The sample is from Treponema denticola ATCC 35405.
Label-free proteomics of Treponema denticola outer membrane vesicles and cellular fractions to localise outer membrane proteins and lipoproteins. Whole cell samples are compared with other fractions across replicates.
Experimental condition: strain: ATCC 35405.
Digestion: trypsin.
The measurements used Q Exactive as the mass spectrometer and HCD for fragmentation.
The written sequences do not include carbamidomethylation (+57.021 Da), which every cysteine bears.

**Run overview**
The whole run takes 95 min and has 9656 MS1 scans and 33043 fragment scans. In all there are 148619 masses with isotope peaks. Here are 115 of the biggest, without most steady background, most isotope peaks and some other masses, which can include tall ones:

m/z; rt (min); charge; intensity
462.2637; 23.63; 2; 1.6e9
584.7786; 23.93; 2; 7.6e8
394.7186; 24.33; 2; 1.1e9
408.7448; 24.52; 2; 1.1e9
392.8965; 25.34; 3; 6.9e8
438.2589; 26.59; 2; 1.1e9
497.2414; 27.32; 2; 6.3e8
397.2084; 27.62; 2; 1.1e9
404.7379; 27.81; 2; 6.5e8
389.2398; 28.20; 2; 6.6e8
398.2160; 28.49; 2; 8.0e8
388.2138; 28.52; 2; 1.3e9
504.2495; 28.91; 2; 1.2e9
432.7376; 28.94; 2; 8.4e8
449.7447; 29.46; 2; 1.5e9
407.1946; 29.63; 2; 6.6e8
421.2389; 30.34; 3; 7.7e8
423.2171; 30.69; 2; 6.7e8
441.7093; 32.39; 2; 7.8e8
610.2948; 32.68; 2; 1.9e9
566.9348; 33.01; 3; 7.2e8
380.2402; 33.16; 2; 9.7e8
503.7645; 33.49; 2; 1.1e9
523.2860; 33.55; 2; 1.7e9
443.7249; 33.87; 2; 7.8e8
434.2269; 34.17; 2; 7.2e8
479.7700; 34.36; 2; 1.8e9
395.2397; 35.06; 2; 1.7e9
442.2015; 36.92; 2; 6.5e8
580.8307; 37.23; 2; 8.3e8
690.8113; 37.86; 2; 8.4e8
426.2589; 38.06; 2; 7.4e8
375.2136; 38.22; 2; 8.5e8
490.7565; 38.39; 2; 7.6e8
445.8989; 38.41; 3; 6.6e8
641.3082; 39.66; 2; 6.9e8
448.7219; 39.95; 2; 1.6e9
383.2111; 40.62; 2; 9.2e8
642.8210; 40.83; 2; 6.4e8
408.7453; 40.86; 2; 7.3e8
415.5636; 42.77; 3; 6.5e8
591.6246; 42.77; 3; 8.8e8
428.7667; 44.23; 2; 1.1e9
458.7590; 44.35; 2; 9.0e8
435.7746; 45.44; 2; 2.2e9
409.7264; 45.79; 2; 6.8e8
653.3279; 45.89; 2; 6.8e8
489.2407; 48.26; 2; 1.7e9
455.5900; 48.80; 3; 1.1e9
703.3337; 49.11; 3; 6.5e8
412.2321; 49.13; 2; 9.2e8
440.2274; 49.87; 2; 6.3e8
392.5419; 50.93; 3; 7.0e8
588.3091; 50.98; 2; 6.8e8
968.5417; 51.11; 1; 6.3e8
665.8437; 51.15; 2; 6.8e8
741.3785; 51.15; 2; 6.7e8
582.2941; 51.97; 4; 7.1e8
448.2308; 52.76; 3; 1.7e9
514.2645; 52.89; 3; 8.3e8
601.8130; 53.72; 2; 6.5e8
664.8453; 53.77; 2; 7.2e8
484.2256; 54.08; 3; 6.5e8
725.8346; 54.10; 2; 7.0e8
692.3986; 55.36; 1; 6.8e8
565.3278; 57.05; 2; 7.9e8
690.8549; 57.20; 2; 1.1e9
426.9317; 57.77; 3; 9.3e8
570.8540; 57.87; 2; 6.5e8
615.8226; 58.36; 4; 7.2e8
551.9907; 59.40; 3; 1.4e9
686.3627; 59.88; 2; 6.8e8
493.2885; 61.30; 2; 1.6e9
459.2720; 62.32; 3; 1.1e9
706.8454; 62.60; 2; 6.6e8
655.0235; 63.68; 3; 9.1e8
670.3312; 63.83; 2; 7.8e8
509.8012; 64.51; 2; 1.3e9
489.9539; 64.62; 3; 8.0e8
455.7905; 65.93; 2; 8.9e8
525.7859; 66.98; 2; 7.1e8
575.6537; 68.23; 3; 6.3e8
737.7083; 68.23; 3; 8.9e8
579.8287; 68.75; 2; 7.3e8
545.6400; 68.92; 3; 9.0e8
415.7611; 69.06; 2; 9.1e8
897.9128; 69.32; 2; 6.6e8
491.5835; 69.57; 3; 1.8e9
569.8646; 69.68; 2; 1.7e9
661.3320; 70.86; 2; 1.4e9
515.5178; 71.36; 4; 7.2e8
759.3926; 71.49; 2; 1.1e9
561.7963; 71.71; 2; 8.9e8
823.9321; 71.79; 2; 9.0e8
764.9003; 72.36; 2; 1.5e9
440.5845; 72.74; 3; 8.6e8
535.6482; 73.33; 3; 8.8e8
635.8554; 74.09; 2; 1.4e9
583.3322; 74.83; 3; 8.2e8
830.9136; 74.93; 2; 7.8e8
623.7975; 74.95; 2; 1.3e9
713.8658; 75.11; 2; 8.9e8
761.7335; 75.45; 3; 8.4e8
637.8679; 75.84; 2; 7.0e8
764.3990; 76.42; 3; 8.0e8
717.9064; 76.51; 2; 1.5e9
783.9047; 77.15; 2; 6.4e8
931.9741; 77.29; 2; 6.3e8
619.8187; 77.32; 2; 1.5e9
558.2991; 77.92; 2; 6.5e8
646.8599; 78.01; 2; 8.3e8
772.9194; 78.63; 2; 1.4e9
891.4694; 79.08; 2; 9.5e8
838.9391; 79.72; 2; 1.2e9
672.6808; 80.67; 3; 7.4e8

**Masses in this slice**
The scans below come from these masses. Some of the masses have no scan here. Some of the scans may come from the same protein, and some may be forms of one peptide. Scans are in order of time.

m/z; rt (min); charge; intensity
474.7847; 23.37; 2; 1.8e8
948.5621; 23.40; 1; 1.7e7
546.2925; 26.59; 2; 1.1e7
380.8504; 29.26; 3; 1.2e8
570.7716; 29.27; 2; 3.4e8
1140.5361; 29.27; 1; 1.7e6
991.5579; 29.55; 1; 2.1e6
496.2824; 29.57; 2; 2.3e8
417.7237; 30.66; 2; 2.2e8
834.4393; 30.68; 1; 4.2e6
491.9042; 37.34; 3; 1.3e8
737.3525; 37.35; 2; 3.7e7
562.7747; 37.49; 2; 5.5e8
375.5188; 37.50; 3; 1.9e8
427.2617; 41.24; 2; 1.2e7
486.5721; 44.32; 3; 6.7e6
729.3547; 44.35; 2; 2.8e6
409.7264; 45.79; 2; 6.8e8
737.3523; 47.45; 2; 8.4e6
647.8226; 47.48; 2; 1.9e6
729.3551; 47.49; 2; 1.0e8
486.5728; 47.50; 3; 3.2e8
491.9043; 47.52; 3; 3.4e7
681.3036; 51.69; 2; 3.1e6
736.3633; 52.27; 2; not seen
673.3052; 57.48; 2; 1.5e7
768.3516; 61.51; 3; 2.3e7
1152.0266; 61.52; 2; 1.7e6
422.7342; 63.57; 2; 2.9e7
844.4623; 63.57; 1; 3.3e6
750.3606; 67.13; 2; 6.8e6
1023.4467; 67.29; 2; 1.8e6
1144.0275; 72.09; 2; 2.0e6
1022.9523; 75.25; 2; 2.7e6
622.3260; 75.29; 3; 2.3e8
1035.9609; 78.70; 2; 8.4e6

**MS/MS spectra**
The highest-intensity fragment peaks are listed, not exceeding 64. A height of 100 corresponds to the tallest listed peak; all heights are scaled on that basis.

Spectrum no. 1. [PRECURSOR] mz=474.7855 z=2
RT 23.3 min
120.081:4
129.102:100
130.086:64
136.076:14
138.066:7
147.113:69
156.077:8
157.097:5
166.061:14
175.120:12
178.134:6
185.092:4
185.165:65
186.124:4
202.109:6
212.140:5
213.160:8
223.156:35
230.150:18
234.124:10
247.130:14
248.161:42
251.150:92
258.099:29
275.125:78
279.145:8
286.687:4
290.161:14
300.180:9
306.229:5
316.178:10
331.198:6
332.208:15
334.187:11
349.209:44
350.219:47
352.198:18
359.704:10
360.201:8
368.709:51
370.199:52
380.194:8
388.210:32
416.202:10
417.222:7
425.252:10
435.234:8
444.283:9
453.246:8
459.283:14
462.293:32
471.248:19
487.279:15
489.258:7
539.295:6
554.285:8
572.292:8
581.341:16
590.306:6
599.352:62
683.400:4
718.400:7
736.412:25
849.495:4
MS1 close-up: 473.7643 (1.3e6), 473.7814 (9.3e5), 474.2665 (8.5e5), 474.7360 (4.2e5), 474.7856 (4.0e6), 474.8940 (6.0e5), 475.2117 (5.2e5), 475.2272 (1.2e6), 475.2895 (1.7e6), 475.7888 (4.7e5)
First choice: VLHHLTTK
Certainty: very high
Source protein: Cytoplasmic filament protein A (cfpA, Q73PF7)
Fragment ions: [(129.102, "y1-H2O"), (130.086, "y1-NH3"), (147.113, "y1"), (185.165, "a2"), (213.160, "b2"), (223.156, "int LH-CO"), (230.150, "y2-H2O"), (247.130, "int HH-CO"), (248.161, "y2"), (251.150, "int LH"), (275.125, "int HH"), (300.180, "y5++"), (331.198, "y3-H2O"), (332.208, "b3-H2O"), (334.187, "int HLT-H2O"), (349.209, "y3"), (350.219, "b3"), (352.198, "int HLT"), (359.704, "y6-H2O++"), (368.709, "y6++"), (388.210, "int LHH"), (425.252, "y7++"), (444.283, "y4-H2O"), (453.246, "int HLTT"), (459.283, "a4"), (462.293, "y4"), (487.279, "b4"), (489.258, "int HHLT"), (581.341, "y5-H2O"), (599.352, "y5"), (683.400, "b6-H2O"), (718.400, "y6-H2O"), (736.412, "y6"), (849.495, "y7")]

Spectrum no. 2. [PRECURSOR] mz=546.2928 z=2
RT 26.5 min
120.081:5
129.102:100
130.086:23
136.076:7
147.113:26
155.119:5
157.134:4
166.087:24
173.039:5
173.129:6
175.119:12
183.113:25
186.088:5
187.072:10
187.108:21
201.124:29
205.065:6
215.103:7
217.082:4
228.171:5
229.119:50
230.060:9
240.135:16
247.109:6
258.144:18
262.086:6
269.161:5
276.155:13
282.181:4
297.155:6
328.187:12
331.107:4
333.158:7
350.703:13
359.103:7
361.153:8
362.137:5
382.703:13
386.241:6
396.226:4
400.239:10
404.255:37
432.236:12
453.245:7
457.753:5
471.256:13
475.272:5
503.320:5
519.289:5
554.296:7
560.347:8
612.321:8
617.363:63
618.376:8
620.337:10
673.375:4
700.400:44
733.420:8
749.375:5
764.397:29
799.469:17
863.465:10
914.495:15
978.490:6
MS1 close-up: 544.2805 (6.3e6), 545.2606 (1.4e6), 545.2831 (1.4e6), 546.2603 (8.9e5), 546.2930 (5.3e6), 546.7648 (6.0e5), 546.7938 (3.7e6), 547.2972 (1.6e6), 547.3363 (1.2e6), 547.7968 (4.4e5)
First choice: LDVM[Oxidation]GGVKEK
Certainty: very high
Source protein: Cytoplasmic filament protein A (cfpA, Q73PF7)
Fragment ions: [(129.102, "y1-H2O"), (130.086, "y1-NH3"), (147.113, "y1"), (187.108, "int DV-CO"), (201.124, "a2"), (205.065, "int M[Oxidation]G"), (215.103, "int DV"), (228.171, "int VK"), (229.119, "b2"), (247.109, "int VM[Oxidation]"), (258.144, "y2-H2O"), (262.086, "int M[Oxidation]GG"), (276.155, "y2"), (328.187, "b3"), (350.703, "y7-CH4SO++"), (361.153, "int VM[Oxidation]GG"), (362.137, "int DVM[Oxidation]"), (382.703, "y7++"), (386.241, "y3-H2O"), (400.239, "y8-CH4SO++"), (404.255, "y3"), (432.236, "y8++"), (503.320, "y4"), (617.363, "y6"), (700.400, "y7-CH4SO"), (764.397, "y7"), (799.469, "y8-CH4SO"), (863.465, "y8"), (914.495, "y9-CH4SO"), (978.490, "y9")]

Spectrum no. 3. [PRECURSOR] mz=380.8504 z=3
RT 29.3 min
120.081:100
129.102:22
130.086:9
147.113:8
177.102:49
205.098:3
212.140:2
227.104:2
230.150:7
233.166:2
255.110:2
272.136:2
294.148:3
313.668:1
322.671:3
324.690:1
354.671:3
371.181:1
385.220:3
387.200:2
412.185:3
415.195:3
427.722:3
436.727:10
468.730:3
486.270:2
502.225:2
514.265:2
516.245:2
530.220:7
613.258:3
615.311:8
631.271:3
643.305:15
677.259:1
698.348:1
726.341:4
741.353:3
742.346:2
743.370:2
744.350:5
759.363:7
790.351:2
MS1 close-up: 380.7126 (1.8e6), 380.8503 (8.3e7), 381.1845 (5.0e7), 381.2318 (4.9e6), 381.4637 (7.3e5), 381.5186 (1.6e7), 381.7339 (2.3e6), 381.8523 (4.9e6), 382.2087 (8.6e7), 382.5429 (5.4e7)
First choice: GFIDREEM[Oxidation]K
Certainty: very high
Source protein: Cytoplasmic filament protein A (cfpA, Q73PF7)
Fragment ions: [(120.081, "imm F"), (129.102, "y1-H2O"), (130.086, "y1-NH3"), (147.113, "y1"), (177.102, "a2"), (205.098, "b2"), (230.150, "y2-CH4SO"), (272.136, "int DR"), (294.148, "y2"), (322.671, "y5-CH4SO++"), (354.671, "y5++"), (385.220, "int IDR"), (412.185, "y6++"), (415.195, "b4-H2O"), (436.727, "y7-CH4SO++"), (468.730, "y7++"), (514.265, "int IDRE"), (530.220, "int DREE"), (759.363, "y6-CH4SO")]

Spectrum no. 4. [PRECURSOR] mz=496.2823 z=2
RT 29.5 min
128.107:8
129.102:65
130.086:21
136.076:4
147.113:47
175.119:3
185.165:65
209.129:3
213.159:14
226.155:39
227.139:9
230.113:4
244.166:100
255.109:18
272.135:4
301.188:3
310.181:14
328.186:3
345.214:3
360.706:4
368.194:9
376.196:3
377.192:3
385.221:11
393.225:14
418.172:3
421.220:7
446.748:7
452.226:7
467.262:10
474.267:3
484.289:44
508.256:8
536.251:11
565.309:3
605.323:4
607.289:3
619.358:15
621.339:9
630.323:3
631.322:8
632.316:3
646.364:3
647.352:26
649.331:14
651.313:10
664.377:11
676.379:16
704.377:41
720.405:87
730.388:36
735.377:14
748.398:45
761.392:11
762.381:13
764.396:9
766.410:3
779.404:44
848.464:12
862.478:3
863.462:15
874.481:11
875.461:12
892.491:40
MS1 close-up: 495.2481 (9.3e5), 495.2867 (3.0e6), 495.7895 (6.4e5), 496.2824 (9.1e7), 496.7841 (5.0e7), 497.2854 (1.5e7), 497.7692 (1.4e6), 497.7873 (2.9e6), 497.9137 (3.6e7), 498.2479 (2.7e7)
First choice: VLDRYTPK
Certainty: very high
Source protein: Cytoplasmic filament protein A (cfpA, Q73PF7)
Fragment ions: [(129.102, "y1-H2O"), (130.086, "y1-NH3"), (136.076, "imm Y"), (147.113, "y1"), (185.165, "a2"), (213.159, "b2"), (226.155, "y2-H2O"), (227.139, "y2-NH3"), (244.166, "y2"), (272.135, "int DR"), (328.186, "b3"), (345.214, "y3"), (385.221, "int LDR"), (421.220, "int RYT"), (446.748, "y7++"), (467.262, "b4-NH3"), (484.289, "b4"), (619.358, "a5"), (630.323, "b5-NH3"), (646.364, "y5-H2O"), (647.352, "b5"), (664.377, "y5"), (720.405, "a6"), (730.388, "b6-H2O"), (748.398, "b6"), (761.392, "y6-H2O"), (762.381, "y6-NH3"), (779.404, "y6"), (874.481, "y7-H2O"), (875.461, "y7-NH3"), (892.491, "y7")]

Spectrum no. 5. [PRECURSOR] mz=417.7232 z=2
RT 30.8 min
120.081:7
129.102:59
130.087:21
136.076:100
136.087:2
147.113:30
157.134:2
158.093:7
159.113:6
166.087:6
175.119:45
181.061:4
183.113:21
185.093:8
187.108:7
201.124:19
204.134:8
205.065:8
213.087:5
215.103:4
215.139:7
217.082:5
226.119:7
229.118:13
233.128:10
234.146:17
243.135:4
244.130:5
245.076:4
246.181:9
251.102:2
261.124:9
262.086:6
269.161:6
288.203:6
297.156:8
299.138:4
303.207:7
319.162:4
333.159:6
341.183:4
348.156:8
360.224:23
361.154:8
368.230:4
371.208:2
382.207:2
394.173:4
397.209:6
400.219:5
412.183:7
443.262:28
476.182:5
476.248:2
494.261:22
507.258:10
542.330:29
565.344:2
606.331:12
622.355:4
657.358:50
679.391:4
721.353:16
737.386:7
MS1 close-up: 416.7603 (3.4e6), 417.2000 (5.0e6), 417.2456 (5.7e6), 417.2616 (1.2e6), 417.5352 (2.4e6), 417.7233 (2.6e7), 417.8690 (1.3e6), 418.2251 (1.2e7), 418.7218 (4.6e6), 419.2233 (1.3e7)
Compared with scan 2, the neutral mass is about 257.14 Da lighter. The peaks in common include that scan's b2 and y1. Shifted by that mass: scan 2's y4 to 246.181 (y2 here), y6 to 360.224 (y4 here), y7 to 507.258 (y5 here), y8 to 606.331 (y6 here), y9 to 721.353 (y7 here).
First choice: LDVM[Oxidation]GGVK
Certainty: very high
Source protein: Cytoplasmic filament protein A (cfpA, Q73PF7)
Fragment ions: [(129.102, "y1-H2O"), (130.087, "y1-NH3"), (147.113, "y1"), (201.124, "a2"), (229.118, "b2"), (246.181, "y2"), (262.086, "int M[Oxidation]GG"), (303.207, "y3"), (360.224, "y4"), (361.154, "int VM[Oxidation]GG"), (443.262, "y5-CH4SO"), (507.258, "y5"), (542.330, "y6-CH4SO"), (606.331, "y6"), (657.358, "y7-CH4SO"), (721.353, "y7")]

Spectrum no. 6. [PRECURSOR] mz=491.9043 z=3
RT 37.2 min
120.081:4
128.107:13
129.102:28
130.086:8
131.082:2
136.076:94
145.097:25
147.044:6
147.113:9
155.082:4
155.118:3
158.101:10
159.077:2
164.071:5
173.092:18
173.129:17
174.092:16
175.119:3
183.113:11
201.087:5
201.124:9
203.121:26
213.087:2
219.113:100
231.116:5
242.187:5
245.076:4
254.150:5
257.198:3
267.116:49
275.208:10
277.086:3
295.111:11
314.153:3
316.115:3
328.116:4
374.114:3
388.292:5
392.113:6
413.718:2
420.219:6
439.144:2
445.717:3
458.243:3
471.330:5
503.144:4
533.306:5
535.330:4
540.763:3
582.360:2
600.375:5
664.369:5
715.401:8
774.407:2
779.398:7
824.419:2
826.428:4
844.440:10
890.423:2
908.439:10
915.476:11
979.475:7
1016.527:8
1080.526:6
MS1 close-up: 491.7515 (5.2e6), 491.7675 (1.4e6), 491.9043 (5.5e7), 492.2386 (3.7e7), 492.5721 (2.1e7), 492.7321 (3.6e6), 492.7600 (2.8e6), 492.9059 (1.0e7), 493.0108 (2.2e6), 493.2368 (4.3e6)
First choice: YMVTAEDEM[Oxidation]LKK
Certainty: very high
Source protein: Cytoplasmic filament protein A (cfpA, Q73PF7)
Fragment ions: [(129.102, "y1-H2O"), (130.086, "y1-NH3"), (136.076, "imm Y"), (147.113, "y1"), (257.198, "y2-H2O"), (267.116, "a2"), (275.208, "y2"), (295.111, "b2"), (316.115, "int AED"), (388.292, "y3"), (392.113, "int DEM[Oxidation]"), (445.717, "y7-H2O++"), (471.330, "y4-CH4SO"), (535.330, "y4"), (540.763, "y9++"), (600.375, "y5-CH4SO"), (664.369, "y5"), (715.401, "y6-CH4SO"), (779.398, "y6"), (844.440, "y7-CH4SO"), (890.423, "y7-H2O"), (908.439, "y7"), (915.476, "y8-CH4SO"), (979.475, "y8"), (1016.527, "y9-CH4SO"), (1080.526, "y9")]

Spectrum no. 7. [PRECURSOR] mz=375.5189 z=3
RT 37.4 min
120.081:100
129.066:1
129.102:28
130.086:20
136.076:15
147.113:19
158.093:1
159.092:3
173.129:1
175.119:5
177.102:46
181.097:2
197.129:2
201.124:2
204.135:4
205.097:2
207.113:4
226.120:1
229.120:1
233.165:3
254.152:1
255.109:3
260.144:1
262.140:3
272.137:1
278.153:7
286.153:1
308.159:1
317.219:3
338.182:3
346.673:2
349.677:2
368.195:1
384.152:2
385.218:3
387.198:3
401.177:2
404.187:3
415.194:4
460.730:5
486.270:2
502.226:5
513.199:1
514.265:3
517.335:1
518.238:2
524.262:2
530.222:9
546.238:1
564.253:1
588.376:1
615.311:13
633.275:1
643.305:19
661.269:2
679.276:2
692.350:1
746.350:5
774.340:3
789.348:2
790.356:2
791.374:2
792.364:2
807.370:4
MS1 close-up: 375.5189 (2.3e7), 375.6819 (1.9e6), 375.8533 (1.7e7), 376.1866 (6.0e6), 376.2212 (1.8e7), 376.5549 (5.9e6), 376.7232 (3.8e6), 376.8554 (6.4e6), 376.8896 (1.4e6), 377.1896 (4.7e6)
Relative to scan 3, this peptide measures about 15.99 Da lighter. Recurring here: that scan's b2 and y1. Shifted by that mass, divided by the ion's charge: that scan's y2 to 278.153, y5++ to 346.673, y6++ to 404.187, y7++ to 460.730.
First choice: GFIDREEMK
Certainty: very high
Source protein: Cytoplasmic filament protein A (cfpA, Q73PF7)
Fragment ions: [(120.081, "imm F"), (129.102, "y1-H2O"), (130.086, "y1-NH3"), (147.113, "y1"), (177.102, "a2"), (201.124, "int ID-CO"), (205.097, "b2"), (229.120, "int ID"), (260.144, "y2-H2O"), (272.137, "int DR"), (278.153, "y2"), (286.153, "b5-H2O++"), (346.673, "y5++"), (385.218, "int IDR"), (401.177, "int DRE"), (404.187, "y6++"), (415.194, "b4-H2O"), (460.730, "y7++"), (514.265, "int IDRE"), (530.222, "int DREE"), (546.238, "int REEM"), (807.370, "y6")]

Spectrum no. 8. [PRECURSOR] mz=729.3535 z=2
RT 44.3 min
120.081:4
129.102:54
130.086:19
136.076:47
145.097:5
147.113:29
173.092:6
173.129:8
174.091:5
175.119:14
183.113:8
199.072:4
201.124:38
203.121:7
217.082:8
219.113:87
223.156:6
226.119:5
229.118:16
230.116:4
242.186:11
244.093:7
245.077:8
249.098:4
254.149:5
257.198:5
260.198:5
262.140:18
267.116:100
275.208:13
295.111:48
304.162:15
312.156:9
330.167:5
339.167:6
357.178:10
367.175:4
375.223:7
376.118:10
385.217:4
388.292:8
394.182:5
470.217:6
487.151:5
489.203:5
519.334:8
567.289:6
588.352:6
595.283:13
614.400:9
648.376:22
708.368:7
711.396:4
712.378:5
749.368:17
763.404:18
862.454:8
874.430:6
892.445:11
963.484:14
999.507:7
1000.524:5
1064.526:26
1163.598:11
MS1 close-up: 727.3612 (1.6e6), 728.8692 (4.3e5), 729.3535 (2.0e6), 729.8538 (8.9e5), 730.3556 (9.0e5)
Relative to scan 6, this peptide measures about 16.00 Da lighter. Recurring here: scan 6's b2, y1, y2 and y3. Shifted by that mass: that scan's y4 to 519.334, y5 to 648.376, y6 to 763.404, y7 to 892.445, y8 to 963.484.
First choice: YMVTAEDEMLKK
Certainty: very high
Source protein: Cytoplasmic filament protein A (cfpA, Q73PF7)
Fragment ions: [(129.102, "y1-H2O"), (130.086, "y1-NH3"), (136.076, "imm Y"), (145.097, "int TA-CO"), (147.113, "y1"), (173.092, "int TA"), (173.129, "int VT-CO"), (183.113, "int VT-H2O"), (201.124, "int VT"), (217.082, "int ED-CO"), (242.186, "int LK"), (245.077, "int ED"), (257.198, "y2-H2O"), (267.116, "a2"), (275.208, "y2"), (295.111, "b2"), (376.118, "int DEM"), (388.292, "y3"), (394.182, "b3"), (489.203, "int DEML"), (519.334, "y4"), (648.376, "y5"), (763.404, "y6"), (874.430, "y7-H2O"), (892.445, "y7"), (963.484, "y8"), (1064.526, "y9"), (1163.598, "y10")]

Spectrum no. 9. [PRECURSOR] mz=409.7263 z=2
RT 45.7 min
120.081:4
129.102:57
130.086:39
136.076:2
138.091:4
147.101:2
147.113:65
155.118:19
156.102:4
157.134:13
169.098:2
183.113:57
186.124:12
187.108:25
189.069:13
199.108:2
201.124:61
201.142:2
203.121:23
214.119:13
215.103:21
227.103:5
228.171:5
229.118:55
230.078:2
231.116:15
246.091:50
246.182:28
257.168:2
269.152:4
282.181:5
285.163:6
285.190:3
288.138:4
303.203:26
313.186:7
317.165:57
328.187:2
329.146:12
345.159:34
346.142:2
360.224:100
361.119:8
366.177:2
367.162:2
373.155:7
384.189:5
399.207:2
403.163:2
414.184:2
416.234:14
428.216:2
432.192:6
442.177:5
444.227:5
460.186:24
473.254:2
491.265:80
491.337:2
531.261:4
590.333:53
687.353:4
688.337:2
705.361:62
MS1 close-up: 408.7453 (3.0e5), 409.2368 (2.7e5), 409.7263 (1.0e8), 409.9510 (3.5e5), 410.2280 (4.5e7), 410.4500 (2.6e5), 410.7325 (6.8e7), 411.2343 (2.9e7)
Relative to scan 5, the neutral mass is about 15.99 Da lighter. Recurring here: scan 5's b2, y1, y2, y3 and y4. Moved by the same mass: that scan's y5 to 491.265, y6 to 590.333, y7 to 705.361.
First choice: LDVMGGVK
Certainty: very high
Source protein: Cytoplasmic filament protein A (cfpA, Q73PF7)
Fragment ions: [(129.102, "y1-H2O"), (130.086, "y1-NH3"), (147.113, "y1"), (187.108, "int DV-CO"), (189.069, "int MG"), (201.124, "a2"), (203.121, "int VM-CO"), (214.119, "int GGV"), (215.103, "int DV"), (228.171, "y2-H2O"), (229.118, "b2"), (231.116, "int VM"), (246.091, "int MGG"), (246.182, "y2"), (285.190, "y3-H2O"), (288.138, "int VMG"), (303.203, "y3"), (328.187, "b3"), (345.159, "int VMGG"), (346.142, "int DVM"), (360.224, "y4"), (403.163, "int DVMG"), (491.265, "y5"), (590.333, "y6"), (687.353, "y7-H2O"), (688.337, "y7-NH3"), (705.361, "y7")]

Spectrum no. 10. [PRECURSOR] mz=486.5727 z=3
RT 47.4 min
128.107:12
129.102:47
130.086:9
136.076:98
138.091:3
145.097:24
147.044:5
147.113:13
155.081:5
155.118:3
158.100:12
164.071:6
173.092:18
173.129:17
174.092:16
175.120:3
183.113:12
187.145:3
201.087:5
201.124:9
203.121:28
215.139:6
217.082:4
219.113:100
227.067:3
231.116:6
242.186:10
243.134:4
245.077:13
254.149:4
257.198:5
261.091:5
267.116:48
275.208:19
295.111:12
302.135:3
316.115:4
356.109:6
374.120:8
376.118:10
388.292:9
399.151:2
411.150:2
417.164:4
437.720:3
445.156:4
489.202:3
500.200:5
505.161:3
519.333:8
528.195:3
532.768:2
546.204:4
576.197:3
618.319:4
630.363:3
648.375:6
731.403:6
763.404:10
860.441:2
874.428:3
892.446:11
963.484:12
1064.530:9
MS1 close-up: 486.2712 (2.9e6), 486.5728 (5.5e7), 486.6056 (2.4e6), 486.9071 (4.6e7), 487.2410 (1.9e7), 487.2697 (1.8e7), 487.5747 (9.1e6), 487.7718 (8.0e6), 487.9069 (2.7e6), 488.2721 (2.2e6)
Same neutral mass as scan 8, at another charge, but 3 min later. Recurring here: scan 8's y2, y3, y4, y5, y6, y7, y8 and y9.
First choice: YMVTAEDEMLKK
Certainty: very high
Source protein: Cytoplasmic filament protein A (cfpA, Q73PF7)
Fragment ions: [(129.102, "y1-H2O"), (130.086, "y1-NH3"), (136.076, "imm Y"), (147.113, "y1"), (257.198, "y2-H2O"), (267.116, "a2"), (275.208, "y2"), (295.111, "b2"), (302.135, "int TAE"), (316.115, "int AED"), (356.109, "int EDE-H2O"), (374.120, "int EDE"), (376.118, "int DEM"), (388.292, "y3"), (417.164, "int TAED"), (437.720, "y7-H2O++"), (445.156, "int AEDE"), (489.202, "int DEML"), (505.161, "int EDEM"), (519.333, "y4"), (532.768, "y9++"), (630.363, "y5-H2O"), (648.375, "y5"), (763.404, "y6"), (874.428, "y7-H2O"), (892.446, "y7"), (963.484, "y8"), (1064.530, "y9")]

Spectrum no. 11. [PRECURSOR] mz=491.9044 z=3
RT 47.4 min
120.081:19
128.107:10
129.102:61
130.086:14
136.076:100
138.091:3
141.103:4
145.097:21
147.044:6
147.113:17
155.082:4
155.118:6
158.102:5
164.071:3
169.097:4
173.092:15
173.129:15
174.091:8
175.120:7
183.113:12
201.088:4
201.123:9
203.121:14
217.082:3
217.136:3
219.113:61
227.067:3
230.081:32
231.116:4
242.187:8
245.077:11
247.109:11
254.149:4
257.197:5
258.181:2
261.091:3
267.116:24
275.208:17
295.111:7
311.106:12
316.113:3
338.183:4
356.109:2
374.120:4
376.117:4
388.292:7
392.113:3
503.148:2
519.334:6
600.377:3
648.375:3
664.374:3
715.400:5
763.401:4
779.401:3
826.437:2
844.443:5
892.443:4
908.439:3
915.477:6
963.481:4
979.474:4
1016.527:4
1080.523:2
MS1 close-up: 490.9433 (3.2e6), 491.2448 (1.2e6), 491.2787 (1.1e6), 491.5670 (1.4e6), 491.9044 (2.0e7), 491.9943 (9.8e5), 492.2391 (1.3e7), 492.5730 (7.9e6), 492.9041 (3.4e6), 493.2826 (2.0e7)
The same precursor as scan 6, but 10 min later. A modification may sit on another residue here, which would move the fragments between the two sites. Recurring here: scan 6's y1, y2 and y3.
First choice: YM[Oxidation]VTAEDEMLKK
Certainty: very high
Source protein: Cytoplasmic filament protein A (cfpA, Q73PF7)
Fragment ions: [(129.102, "y1-H2O"), (130.086, "y1-NH3"), (136.076, "imm Y"), (147.113, "y1"), (247.109, "b2-CH4SO"), (257.197, "y2-H2O"), (258.181, "y2-NH3"), (275.208, "y2"), (311.106, "b2"), (316.113, "int AED"), (356.109, "int EDE-H2O"), (374.120, "int EDE"), (376.117, "int DEM"), (388.292, "y3"), (519.334, "y4"), (648.375, "y5"), (763.401, "y6"), (892.443, "y7"), (963.481, "y8")]

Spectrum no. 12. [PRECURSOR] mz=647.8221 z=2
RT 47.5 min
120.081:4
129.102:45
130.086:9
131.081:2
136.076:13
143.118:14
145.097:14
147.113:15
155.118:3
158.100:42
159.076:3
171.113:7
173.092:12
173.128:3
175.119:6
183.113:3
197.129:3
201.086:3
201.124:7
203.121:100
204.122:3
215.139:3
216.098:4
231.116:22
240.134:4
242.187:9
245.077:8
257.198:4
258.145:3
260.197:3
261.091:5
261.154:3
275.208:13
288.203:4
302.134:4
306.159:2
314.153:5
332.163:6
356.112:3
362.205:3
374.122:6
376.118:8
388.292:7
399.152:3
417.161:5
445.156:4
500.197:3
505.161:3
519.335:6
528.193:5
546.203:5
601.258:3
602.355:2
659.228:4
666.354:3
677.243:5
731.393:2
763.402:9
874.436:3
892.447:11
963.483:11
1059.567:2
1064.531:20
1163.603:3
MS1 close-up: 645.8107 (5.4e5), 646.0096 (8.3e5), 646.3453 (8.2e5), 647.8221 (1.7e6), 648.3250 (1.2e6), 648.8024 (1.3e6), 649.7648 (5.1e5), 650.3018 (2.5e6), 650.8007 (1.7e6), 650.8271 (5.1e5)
Relative to scan 8, the neutral mass is about 163.06 Da lighter. The peaks in common include that scan's y2, y3, y4, y6, y7, y8, y9 and y10. Shifted by that mass: scan 8's b3 to 231.116 (b2 here).
First choice: MVTAEDEMLKK
Certainty: very high
Source protein: Cytoplasmic filament protein A (cfpA, Q73PF7)
Fragment ions: [(129.102, "y1-H2O"), (130.086, "y1-NH3"), (145.097, "int TA-CO"), (147.113, "y1"), (173.092, "int TA"), (173.128, "int VT-CO"), (183.113, "int VT-H2O"), (201.086, "int AE"), (201.124, "int VT"), (203.121, "a2"), (204.122, "a2 isotope"), (231.116, "b2"), (242.187, "int LK"), (245.077, "int ED"), (257.198, "y2-H2O"), (261.091, "int EM"), (275.208, "y2"), (302.134, "int TAE"), (314.153, "b3-H2O"), (332.163, "b3"), (356.112, "int EDE-H2O"), (374.122, "int EDE"), (376.118, "int DEM"), (388.292, "y3"), (417.161, "int TAED"), (445.156, "int AEDE"), (505.161, "int EDEM"), (519.335, "y4"), (763.402, "y6"), (874.436, "y7-H2O"), (892.447, "y7"), (963.483, "y8"), (1064.531, "y9"), (1163.603, "y10")]

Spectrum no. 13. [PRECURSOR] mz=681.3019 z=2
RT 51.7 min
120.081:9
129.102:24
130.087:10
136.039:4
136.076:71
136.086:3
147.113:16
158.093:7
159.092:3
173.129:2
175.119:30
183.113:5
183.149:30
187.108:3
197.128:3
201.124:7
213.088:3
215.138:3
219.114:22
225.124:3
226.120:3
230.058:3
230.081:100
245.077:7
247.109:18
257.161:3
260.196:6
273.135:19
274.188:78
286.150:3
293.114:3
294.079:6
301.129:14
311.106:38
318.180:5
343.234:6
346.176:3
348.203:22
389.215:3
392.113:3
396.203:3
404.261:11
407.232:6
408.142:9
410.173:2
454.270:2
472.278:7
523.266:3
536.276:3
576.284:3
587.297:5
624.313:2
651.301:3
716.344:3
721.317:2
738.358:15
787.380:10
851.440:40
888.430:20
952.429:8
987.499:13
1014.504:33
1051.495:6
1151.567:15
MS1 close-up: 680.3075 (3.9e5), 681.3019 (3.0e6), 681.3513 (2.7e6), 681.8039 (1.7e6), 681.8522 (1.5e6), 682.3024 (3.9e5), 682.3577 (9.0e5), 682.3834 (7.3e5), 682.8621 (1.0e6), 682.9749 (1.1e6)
Compared with scan 11, this peptide measures about 112.10 Da lighter. The peaks in common include scan 11's b2 and y1. Shifted by that mass: scan 11's y4 to 407.232 (y3 here), y5 to 536.276 (y4 here), y6 to 651.301 (y5 here).
First choice: YM[Oxidation]VTAEDEM[Oxidation]LK
Certainty: very high
Source protein: Cytoplasmic filament protein A (cfpA, Q73PF7)
Fragment ions: [(129.102, "y1-H2O"), (130.087, "y1-NH3"), (136.076, "imm Y"), (147.113, "y1"), (247.109, "b2-CH4SO"), (260.196, "y2"), (311.106, "b2"), (343.234, "y3-CH4SO"), (346.176, "b3-CH4SO"), (392.113, "int DEM[Oxidation]"), (407.232, "y3"), (410.173, "b3"), (472.278, "y4-CH4SO"), (536.276, "y4"), (651.301, "y5"), (716.344, "y6-CH4SO"), (787.380, "y7-CH4SO"), (888.430, "y8-CH4SO"), (952.429, "y8"), (987.499, "y9-CH4SO"), (1051.495, "y9")]

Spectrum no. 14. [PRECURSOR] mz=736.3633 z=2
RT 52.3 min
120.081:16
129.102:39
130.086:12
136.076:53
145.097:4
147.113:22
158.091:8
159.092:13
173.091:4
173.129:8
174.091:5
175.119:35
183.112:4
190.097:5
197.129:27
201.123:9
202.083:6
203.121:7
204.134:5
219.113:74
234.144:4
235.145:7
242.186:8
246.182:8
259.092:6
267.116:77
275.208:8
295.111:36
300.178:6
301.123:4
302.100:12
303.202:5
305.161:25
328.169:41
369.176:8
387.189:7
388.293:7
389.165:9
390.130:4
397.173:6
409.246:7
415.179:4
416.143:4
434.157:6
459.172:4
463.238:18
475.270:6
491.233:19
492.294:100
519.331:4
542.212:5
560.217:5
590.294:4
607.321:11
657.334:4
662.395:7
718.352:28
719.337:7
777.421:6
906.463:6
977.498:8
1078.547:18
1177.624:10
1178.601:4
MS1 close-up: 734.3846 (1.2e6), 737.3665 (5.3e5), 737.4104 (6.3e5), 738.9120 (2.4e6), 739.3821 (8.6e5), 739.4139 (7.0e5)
Compared with scan 10, this peptide measures about 14.02 Da heavier. The peaks in common include scan 10's b2, y1, y2, y3 and y4. Shifted by that mass: that scan's y5 to 662.395, y6 to 777.421, y7 to 906.463, y8 to 977.498, y9 to 1078.547.
First choice: YMVTAEDE[Methyl]MLKK
Certainty: high
Source protein: Cytoplasmic filament protein A (cfpA, Q73PF7)
Fragment ions: [(129.102, "y1-H2O"), (130.086, "y1-NH3"), (136.076, "imm Y"), (147.113, "y1"), (267.116, "a2"), (275.208, "y2"), (295.111, "b2"), (388.293, "y3"), (459.172, "int AEDE[Methyl]"), (519.331, "y4"), (662.395, "y5"), (777.421, "y6"), (906.463, "y7"), (977.498, "y8"), (1078.547, "y9"), (1177.624, "y10")]

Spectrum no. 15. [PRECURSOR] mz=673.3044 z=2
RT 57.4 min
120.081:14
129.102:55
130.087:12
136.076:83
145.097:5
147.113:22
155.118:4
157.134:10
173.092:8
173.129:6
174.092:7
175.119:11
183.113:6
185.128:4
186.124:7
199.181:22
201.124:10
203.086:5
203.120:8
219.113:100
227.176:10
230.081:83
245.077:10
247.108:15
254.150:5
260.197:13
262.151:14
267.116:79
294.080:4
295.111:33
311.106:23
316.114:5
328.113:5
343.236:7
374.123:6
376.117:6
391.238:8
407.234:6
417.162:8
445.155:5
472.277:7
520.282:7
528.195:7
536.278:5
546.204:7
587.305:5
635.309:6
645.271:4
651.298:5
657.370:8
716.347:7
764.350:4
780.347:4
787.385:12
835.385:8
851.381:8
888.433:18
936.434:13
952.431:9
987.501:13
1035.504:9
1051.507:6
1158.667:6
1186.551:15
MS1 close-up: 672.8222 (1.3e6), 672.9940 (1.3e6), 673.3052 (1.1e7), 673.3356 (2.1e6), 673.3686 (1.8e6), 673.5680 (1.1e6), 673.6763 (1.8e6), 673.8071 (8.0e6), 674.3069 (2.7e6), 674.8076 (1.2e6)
Relative to scan 13, the neutral mass is about 16.00 Da lighter. The peaks in common include scan 13's b2, y1 and y2. Shifted by that mass: scan 13's y3 to 391.238, y4 to 520.282, y5 to 635.309, y8 to 936.434, y9 to 1035.504.
First choice: YM[Oxidation]VTAEDEMLK
Certainty: very high
Source protein: Cytoplasmic filament protein A (cfpA, Q73PF7)
Fragment ions: [(129.102, "y1-H2O"), (130.087, "y1-NH3"), (136.076, "imm Y"), (147.113, "y1"), (247.108, "b2-CH4SO"), (260.197, "y2"), (311.106, "b2"), (316.114, "int AED"), (376.117, "int DEM"), (391.238, "y3"), (417.162, "int TAED"), (445.155, "int AEDE"), (520.282, "y4"), (635.309, "y5"), (764.350, "y6"), (835.385, "y7"), (936.434, "y8"), (1035.504, "y9")]

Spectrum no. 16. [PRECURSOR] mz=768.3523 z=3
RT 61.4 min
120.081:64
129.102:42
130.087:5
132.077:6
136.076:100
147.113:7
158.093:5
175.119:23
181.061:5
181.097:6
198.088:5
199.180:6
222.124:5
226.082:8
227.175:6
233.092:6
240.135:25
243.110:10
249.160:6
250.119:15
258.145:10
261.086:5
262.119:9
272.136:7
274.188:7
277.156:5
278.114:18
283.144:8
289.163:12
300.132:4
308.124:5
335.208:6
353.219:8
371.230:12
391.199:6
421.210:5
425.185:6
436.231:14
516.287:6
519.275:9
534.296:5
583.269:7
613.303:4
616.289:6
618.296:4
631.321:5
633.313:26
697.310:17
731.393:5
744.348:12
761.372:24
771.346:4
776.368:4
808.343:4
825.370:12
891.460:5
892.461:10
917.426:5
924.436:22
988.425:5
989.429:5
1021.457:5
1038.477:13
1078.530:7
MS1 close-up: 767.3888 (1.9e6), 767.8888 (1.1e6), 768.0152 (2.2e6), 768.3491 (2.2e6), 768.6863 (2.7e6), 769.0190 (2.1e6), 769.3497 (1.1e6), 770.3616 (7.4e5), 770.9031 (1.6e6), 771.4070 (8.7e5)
First choice: EKLYNYFNQNYQNM[Oxidation]FNR as its M+1 isotope
Certainty: very high
Source protein: Cytoplasmic filament protein A (cfpA, Q73PF7)
Fragment ions: [(120.081, "imm F"), (136.076, "imm Y"), (158.093, "y1-NH3"), (175.119, "y1"), (240.135, "b2-H2O"), (243.110, "int NQ"), (249.160, "int LY-CO"), (250.119, "int YN-CO"), (258.145, "b2"), (262.119, "int FN"), (272.136, "y2-NH3"), (277.156, "int LY"), (278.114, "int YN"), (289.163, "y2"), (353.219, "b3-H2O"), (371.230, "b3"), (391.199, "int LYN"), (425.185, "int NYF"), (436.231, "y3"), (516.287, "b4-H2O"), (534.296, "b4"), (583.269, "y4"), (633.313, "y5-CH4SO"), (697.310, "y5"), (761.372, "y6-CH4SO"), (808.343, "y6-NH3"), (825.370, "y6"), (924.436, "y7-CH4SO"), (988.425, "y7"), (989.429, "y7 isotope"), (1038.477, "y8-CH4SO")]

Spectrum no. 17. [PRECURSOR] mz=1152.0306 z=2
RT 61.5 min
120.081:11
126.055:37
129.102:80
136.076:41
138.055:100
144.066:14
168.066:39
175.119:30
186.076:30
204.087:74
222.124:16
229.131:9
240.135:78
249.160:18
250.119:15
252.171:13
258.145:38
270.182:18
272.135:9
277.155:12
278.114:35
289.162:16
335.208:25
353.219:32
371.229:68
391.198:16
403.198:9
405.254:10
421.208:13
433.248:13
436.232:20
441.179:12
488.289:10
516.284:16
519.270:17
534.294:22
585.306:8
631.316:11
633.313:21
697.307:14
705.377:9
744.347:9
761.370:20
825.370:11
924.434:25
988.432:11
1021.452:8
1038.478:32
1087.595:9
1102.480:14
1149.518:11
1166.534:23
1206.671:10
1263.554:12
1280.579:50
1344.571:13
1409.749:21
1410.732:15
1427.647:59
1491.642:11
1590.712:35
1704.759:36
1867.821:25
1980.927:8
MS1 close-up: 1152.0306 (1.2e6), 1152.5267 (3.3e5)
First choice: EKLYNYFNQNYQNM[Oxidation]FNR as its M+1 isotope
Certainty: high
Source protein: Cytoplasmic filament protein A (cfpA, Q73PF7)
Fragment ions: [(120.081, "imm F"), (136.076, "imm Y"), (175.119, "y1"), (240.135, "b2-H2O"), (258.145, "b2"), (272.135, "y2-NH3"), (289.162, "y2"), (353.219, "b3-H2O"), (371.229, "b3"), (391.198, "int LYN"), (436.232, "y3"), (441.179, "int YNY"), (516.284, "b4-H2O"), (519.270, "y4-CH4SO"), (534.294, "b4"), (633.313, "y5-CH4SO"), (697.307, "y5"), (761.370, "y6-CH4SO"), (825.370, "y6"), (924.434, "y7-CH4SO"), (988.432, "y7"), (1038.478, "y8-CH4SO"), (1102.480, "y8"), (1166.534, "y9-CH4SO"), (1280.579, "y10-CH4SO"), (1344.571, "y10"), (1427.647, "y11-CH4SO"), (1491.642, "y11"), (1590.712, "y12-CH4SO"), (1704.759, "y13-CH4SO"), (1867.821, "y14-CH4SO")]

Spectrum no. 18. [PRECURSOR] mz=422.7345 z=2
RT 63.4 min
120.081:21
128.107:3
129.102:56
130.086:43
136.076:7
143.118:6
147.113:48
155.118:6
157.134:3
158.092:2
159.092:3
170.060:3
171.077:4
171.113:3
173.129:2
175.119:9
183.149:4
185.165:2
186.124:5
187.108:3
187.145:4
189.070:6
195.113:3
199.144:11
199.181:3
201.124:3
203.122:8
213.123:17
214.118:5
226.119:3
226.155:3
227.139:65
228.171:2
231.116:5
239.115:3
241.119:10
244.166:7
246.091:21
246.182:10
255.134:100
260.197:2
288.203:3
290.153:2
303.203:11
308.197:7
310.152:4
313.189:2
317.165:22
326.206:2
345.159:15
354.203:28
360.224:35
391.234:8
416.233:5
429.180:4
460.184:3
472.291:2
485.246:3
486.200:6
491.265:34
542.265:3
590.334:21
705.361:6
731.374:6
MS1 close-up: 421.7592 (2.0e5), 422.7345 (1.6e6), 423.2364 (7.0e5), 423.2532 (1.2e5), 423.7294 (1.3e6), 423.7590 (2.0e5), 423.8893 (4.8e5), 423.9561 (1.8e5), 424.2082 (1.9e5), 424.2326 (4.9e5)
Relative to scan 9, this peptide measures about 26.02 Da heavier. The peaks in common include scan 9's y1, y2, y3, y4, y5, y6 and y7. Moved by the same mass: scan 9's b2 to 255.134, b3 to 354.203.
First choice: [Delta:H(2)C(2)]-LDVMGGVK
Certainty: high
Source protein: Cytoplasmic filament protein A (cfpA, Q73PF7)
Fragment ions: [(129.102, "y1-H2O"), (130.086, "y1-NH3"), (147.113, "y1"), (189.070, "int MG"), (203.122, "int VM-CO"), (214.118, "int GGV"), (227.139, "a2"), (228.171, "y2-H2O"), (231.116, "int VM"), (246.091, "int MGG"), (246.182, "y2"), (255.134, "b2"), (303.203, "y3"), (326.206, "a3"), (345.159, "int VMGG"), (354.203, "b3"), (360.224, "y4"), (485.246, "b4"), (491.265, "y5"), (542.265, "b5"), (590.334, "y6"), (705.361, "y7")]

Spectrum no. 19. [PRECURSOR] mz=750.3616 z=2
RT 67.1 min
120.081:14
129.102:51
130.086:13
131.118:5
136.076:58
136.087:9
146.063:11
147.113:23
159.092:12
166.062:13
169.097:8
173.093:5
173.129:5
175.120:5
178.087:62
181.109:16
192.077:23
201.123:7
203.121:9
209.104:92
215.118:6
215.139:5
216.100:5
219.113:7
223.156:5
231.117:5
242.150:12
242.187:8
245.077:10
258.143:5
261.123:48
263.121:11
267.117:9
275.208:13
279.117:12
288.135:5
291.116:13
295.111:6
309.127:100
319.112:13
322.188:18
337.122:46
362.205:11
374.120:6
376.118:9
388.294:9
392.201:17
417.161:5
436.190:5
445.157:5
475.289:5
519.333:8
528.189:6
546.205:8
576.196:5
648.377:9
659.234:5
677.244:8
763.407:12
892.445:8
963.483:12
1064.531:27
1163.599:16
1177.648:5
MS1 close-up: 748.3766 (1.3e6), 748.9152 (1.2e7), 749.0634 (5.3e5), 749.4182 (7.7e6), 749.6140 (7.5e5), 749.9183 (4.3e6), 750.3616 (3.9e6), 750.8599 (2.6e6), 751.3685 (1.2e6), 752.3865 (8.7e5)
Relative to scan 10, the neutral mass is about 42.01 Da heavier. The peaks in common include that scan's y2, y3, y4, y5, y6, y7, y8 and y9. Moved by the same mass: scan 10's b2 to 337.122.
First choice: [Acetyl]-YMVTAEDEMLKK
Certainty: moderate
Source protein: Cytoplasmic filament protein A (cfpA, Q73PF7), if the peptide is right
Fragment ions: [(129.102, "y1-H2O"), (130.086, "y1-NH3"), (136.076, "imm Y"), (147.113, "y1"), (173.093, "int TA"), (173.129, "int VT-CO"), (178.087, "a1"), (201.123, "int VT"), (203.121, "int MV-CO"), (231.117, "int MV"), (242.187, "int LK"), (245.077, "int ED"), (275.208, "y2"), (309.127, "a2"), (319.112, "b2-H2O"), (337.122, "b2"), (374.120, "int EDE"), (376.118, "int DEM"), (388.294, "y3"), (417.161, "int TAED"), (436.190, "b3"), (445.157, "int AEDE"), (519.333, "y4"), (648.377, "y5"), (763.407, "y6"), (892.445, "y7"), (963.483, "y8"), (1064.531, "y9"), (1163.599, "y10")]

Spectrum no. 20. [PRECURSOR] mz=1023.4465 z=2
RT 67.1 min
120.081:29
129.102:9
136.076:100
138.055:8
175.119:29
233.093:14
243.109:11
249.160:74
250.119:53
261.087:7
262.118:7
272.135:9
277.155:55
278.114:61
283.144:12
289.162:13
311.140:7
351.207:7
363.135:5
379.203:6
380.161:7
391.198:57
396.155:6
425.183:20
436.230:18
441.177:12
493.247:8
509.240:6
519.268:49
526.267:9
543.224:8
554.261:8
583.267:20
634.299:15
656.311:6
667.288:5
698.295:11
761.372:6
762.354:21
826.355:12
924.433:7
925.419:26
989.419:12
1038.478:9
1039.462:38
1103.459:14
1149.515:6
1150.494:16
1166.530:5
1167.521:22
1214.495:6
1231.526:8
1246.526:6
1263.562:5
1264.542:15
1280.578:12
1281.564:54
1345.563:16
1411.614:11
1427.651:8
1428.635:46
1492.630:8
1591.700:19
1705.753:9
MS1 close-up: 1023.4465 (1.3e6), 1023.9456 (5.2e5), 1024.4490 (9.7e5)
First choice: LYNYFNQNYQN[Deamidated]M[Oxidation]FNR
Certainty: very high
Source protein: Cytoplasmic filament protein A (cfpA, Q73PF7)
Fragment ions: [(120.081, "imm F"), (136.076, "imm Y"), (175.119, "y1"), (243.109, "int NQ"), (249.160, "a2"), (250.119, "int YN-CO"), (262.118, "int FN"), (272.135, "y2-NH3"), (277.155, "b2"), (278.114, "int YN"), (283.144, "int YF-CO"), (289.162, "y2"), (311.140, "int YF"), (391.198, "b3"), (425.183, "int NYF"), (436.230, "y3"), (441.177, "int YNY"), (519.268, "y4-CH4SO"), (526.267, "a4"), (554.261, "b4"), (583.267, "y4"), (634.299, "y5-CH4SO"), (698.295, "y5"), (762.354, "y6-CH4SO"), (826.355, "y6"), (925.419, "b7-H2O"), (989.419, "y7"), (1039.462, "b8-H2O"), (1103.459, "y8"), (1167.521, "y9-CH4SO"), (1214.495, "y9-NH3"), (1231.526, "y9"), (1281.564, "y10-CH4SO"), (1345.563, "y10"), (1428.635, "y11-CH4SO"), (1492.630, "y11"), (1591.700, "y12-CH4SO")]

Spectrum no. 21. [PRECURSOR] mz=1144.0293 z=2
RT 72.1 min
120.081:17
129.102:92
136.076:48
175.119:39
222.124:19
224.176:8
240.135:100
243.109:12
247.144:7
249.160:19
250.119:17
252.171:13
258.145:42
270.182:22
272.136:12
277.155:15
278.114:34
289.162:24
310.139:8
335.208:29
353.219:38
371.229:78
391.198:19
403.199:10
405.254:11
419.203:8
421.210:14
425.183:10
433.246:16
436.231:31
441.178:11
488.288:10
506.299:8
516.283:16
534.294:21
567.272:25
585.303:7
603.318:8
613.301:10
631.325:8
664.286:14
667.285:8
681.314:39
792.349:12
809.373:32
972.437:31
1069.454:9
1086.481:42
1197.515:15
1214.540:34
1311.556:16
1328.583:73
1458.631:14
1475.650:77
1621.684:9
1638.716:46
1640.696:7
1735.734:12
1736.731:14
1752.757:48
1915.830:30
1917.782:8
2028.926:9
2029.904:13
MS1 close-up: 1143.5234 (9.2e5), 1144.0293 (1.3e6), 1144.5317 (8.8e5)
First choice: EKLYNYFNQNYQNMFNR as its M+1 isotope
Certainty: very high
Source protein: Cytoplasmic filament protein A (cfpA, Q73PF7)
Fragment ions: [(120.081, "imm F"), (136.076, "imm Y"), (175.119, "y1"), (240.135, "b2-H2O"), (243.109, "int NQ"), (249.160, "int LY-CO"), (250.119, "int YN-CO"), (258.145, "b2"), (272.136, "y2-NH3"), (277.155, "int LY"), (278.114, "int YN"), (289.162, "y2"), (353.219, "b3-H2O"), (371.229, "b3"), (391.198, "int LYN"), (419.203, "y3-NH3"), (425.183, "int NYF"), (436.231, "y3"), (441.178, "int YNY"), (506.299, "a4"), (516.283, "b4-H2O"), (534.294, "b4"), (567.272, "y4"), (664.286, "y5-NH3"), (681.314, "y5"), (792.349, "y6-NH3"), (809.373, "y6"), (972.437, "y7"), (1069.454, "y8-NH3"), (1086.481, "y8"), (1197.515, "y9-NH3"), (1214.540, "y9"), (1311.556, "y10-NH3"), (1328.583, "y10"), (1458.631, "y11-NH3"), (1475.650, "y11"), (1621.684, "y12-NH3"), (1638.716, "y12"), (1735.734, "y13-NH3"), (1736.731, "y13-NH3 isotope"), (1752.757, "y13"), (1915.830, "y14")]

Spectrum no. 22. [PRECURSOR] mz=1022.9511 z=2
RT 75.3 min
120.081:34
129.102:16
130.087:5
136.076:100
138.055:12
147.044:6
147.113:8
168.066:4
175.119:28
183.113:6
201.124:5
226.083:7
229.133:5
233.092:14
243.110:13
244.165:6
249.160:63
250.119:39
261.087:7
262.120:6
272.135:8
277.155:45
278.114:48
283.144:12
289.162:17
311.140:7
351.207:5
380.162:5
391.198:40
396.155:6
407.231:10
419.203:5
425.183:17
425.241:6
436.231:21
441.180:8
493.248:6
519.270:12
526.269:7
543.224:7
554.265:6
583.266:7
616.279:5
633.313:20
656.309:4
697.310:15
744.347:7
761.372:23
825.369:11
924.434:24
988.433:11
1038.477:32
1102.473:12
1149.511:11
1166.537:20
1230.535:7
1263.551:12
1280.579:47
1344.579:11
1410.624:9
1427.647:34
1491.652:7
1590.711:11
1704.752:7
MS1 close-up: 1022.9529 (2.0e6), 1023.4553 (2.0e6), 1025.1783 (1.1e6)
Against scan 20, the neutral mass is about 0.99 Da lighter. The peaks in common include scan 20's b2, b3, b4, y1, y2, y3 and y4. Moved by the same mass: that scan's y5 to 697.310, y6 to 825.369, y7 to 988.433, y8 to 1102.473, y9 to 1230.535.
First choice: LYNYFNQNYQNM[Oxidation]FNR
Certainty: very high
Source protein: Cytoplasmic filament protein A (cfpA, Q73PF7)
Fragment ions: [(120.081, "imm F"), (136.076, "imm Y"), (175.119, "y1"), (243.110, "int NQ"), (249.160, "a2"), (250.119, "int YN-CO"), (262.120, "int FN"), (272.135, "y2-NH3"), (277.155, "b2"), (278.114, "int YN"), (283.144, "int YF-CO"), (289.162, "y2"), (311.140, "int YF"), (391.198, "b3"), (419.203, "y3-NH3"), (425.183, "int NYF"), (436.231, "y3"), (441.180, "int YNY"), (519.270, "y4-CH4SO"), (526.269, "a4"), (543.224, "y8-NH3++"), (554.265, "b4"), (583.266, "y4"), (633.313, "y5-CH4SO"), (697.310, "y5"), (761.372, "y6-CH4SO"), (825.369, "y6"), (924.434, "y7-CH4SO"), (988.433, "y7"), (1038.477, "y8-CH4SO"), (1102.473, "y8"), (1166.537, "y9-CH4SO"), (1230.535, "y9"), (1280.579, "y10-CH4SO"), (1344.579, "y10"), (1427.647, "y11-CH4SO"), (1491.652, "y11"), (1590.711, "y12-CH4SO"), (1704.752, "y13-CH4SO")]

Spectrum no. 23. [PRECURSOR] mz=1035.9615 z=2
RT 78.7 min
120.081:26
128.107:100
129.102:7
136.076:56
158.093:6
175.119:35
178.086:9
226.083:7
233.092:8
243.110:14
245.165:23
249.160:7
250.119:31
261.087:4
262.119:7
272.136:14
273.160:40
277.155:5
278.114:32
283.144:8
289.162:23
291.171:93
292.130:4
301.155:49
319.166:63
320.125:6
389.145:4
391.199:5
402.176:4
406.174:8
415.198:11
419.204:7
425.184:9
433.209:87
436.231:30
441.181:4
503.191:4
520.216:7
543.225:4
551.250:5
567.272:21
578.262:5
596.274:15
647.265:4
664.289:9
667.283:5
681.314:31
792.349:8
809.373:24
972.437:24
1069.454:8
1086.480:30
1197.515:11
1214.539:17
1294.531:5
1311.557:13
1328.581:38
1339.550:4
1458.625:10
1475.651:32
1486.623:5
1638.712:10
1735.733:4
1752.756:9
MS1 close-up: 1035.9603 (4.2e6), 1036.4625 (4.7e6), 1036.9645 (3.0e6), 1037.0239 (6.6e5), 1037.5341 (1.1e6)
Relative to scan 22, the neutral mass is about 26.02 Da heavier. Recurring here: that scan's y1, y2 and y3.
First choice: [Acetyl]-LYNYFNQNYQNMFNR
Certainty: moderate
Source protein: Cytoplasmic filament protein A (cfpA, Q73PF7), if the peptide is right
Fragment ions: [(120.081, "imm F"), (128.107, "a1"), (136.076, "imm Y"), (158.093, "y1-NH3"), (175.119, "y1"), (243.110, "int NQ"), (250.119, "int YN-CO"), (262.119, "int FN"), (272.136, "y2-NH3"), (278.114, "int YN"), (289.162, "y2"), (291.171, "a2"), (292.130, "int YQ"), (301.155, "b2-H2O"), (319.166, "b2"), (406.174, "int QNY"), (415.198, "b3-H2O"), (419.204, "y3-NH3"), (425.184, "int NYF"), (433.209, "b3"), (436.231, "y3"), (441.181, "int YNY"), (520.216, "int NQNY"), (567.272, "y4"), (578.262, "b4-H2O"), (596.274, "b4"), (664.289, "y5-NH3"), (681.314, "y5"), (792.349, "y6-NH3"), (809.373, "y6"), (972.437, "y7"), (1069.454, "y8-NH3"), (1086.480, "y8"), (1197.515, "y9-NH3"), (1214.539, "y9"), (1311.557, "y10-NH3"), (1328.581, "y10"), (1458.625, "y11-NH3"), (1475.651, "y11"), (1638.712, "y12"), (1735.733, "y13-NH3"), (1752.756, "y13")]

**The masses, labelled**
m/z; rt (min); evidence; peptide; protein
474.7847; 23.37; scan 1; VLHHLTTK; cfpA
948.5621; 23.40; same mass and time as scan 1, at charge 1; VLHHLTTK; cfpA
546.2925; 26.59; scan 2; LDVM[Oxidation]GGVKEK; cfpA
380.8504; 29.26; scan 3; GFIDREEM[Oxidation]K; cfpA
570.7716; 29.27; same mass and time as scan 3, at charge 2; GFIDREEM[Oxidation]K; cfpA
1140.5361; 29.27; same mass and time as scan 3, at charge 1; GFIDREEM[Oxidation]K; cfpA
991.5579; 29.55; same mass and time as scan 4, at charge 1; VLDRYTPK; cfpA
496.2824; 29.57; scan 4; VLDRYTPK; cfpA
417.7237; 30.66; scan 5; LDVM[Oxidation]GGVK; cfpA
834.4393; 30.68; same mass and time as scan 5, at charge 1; LDVM[Oxidation]GGVK; cfpA
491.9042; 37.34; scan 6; YMVTAEDEM[Oxidation]LKK; cfpA
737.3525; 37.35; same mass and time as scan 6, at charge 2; YMVTAEDEM[Oxidation]LKK; cfpA
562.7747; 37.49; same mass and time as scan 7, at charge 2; GFIDREEMK; cfpA
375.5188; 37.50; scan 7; GFIDREEMK; cfpA
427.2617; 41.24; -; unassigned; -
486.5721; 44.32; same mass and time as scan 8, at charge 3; YMVTAEDEMLKK; cfpA
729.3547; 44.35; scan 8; YMVTAEDEMLKK; cfpA
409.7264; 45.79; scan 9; LDVMGGVK; cfpA
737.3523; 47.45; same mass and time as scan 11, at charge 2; YM[Oxidation]VTAEDEMLKK; cfpA
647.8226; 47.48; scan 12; MVTAEDEMLKK; cfpA
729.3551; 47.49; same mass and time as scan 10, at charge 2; YMVTAEDEMLKK; cfpA
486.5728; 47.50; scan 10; YMVTAEDEMLKK; cfpA
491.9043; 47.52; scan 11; YM[Oxidation]VTAEDEMLKK; cfpA
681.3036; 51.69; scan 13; YM[Oxidation]VTAEDEM[Oxidation]LK; cfpA
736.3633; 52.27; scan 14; YMVTAEDE[Methyl]MLKK; cfpA
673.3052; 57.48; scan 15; YM[Oxidation]VTAEDEMLK; cfpA
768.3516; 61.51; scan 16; EKLYNYFNQNYQNM[Oxidation]FNR as its M+1 isotope; cfpA
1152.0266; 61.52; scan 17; EKLYNYFNQNYQNM[Oxidation]FNR as its M+1 isotope; cfpA
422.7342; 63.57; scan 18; [Delta:H(2)C(2)]-LDVMGGVK; cfpA
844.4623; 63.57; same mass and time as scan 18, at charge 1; [Delta:H(2)C(2)]-LDVMGGVK; cfpA
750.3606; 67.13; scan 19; [Acetyl]-YMVTAEDEMLKK (uncertain); cfpA, if the peptide is right
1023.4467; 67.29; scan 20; LYNYFNQNYQN[Deamidated]M[Oxidation]FNR; cfpA
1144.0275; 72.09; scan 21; EKLYNYFNQNYQNMFNR as its M+1 isotope; cfpA
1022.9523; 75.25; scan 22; LYNYFNQNYQNM[Oxidation]FNR; cfpA
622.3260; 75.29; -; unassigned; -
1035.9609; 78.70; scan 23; [Acetyl]-LYNYFNQNYQNMFNR (uncertain); cfpA, if the peptide is right

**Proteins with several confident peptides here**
- Scans 1, 2, 3, 4, 5, 6, 7, 8, 9, 10, 11, 12, 13, 14, 15, 16, 17, 18, 20, 21 and 22: 10 peptides of Cytoplasmic filament protein A (cfpA, Q73PF7). These scans cover residues 49-56, 65-101 and 104-120 of its 682 residues. Scans 19 and 23 may belong here too.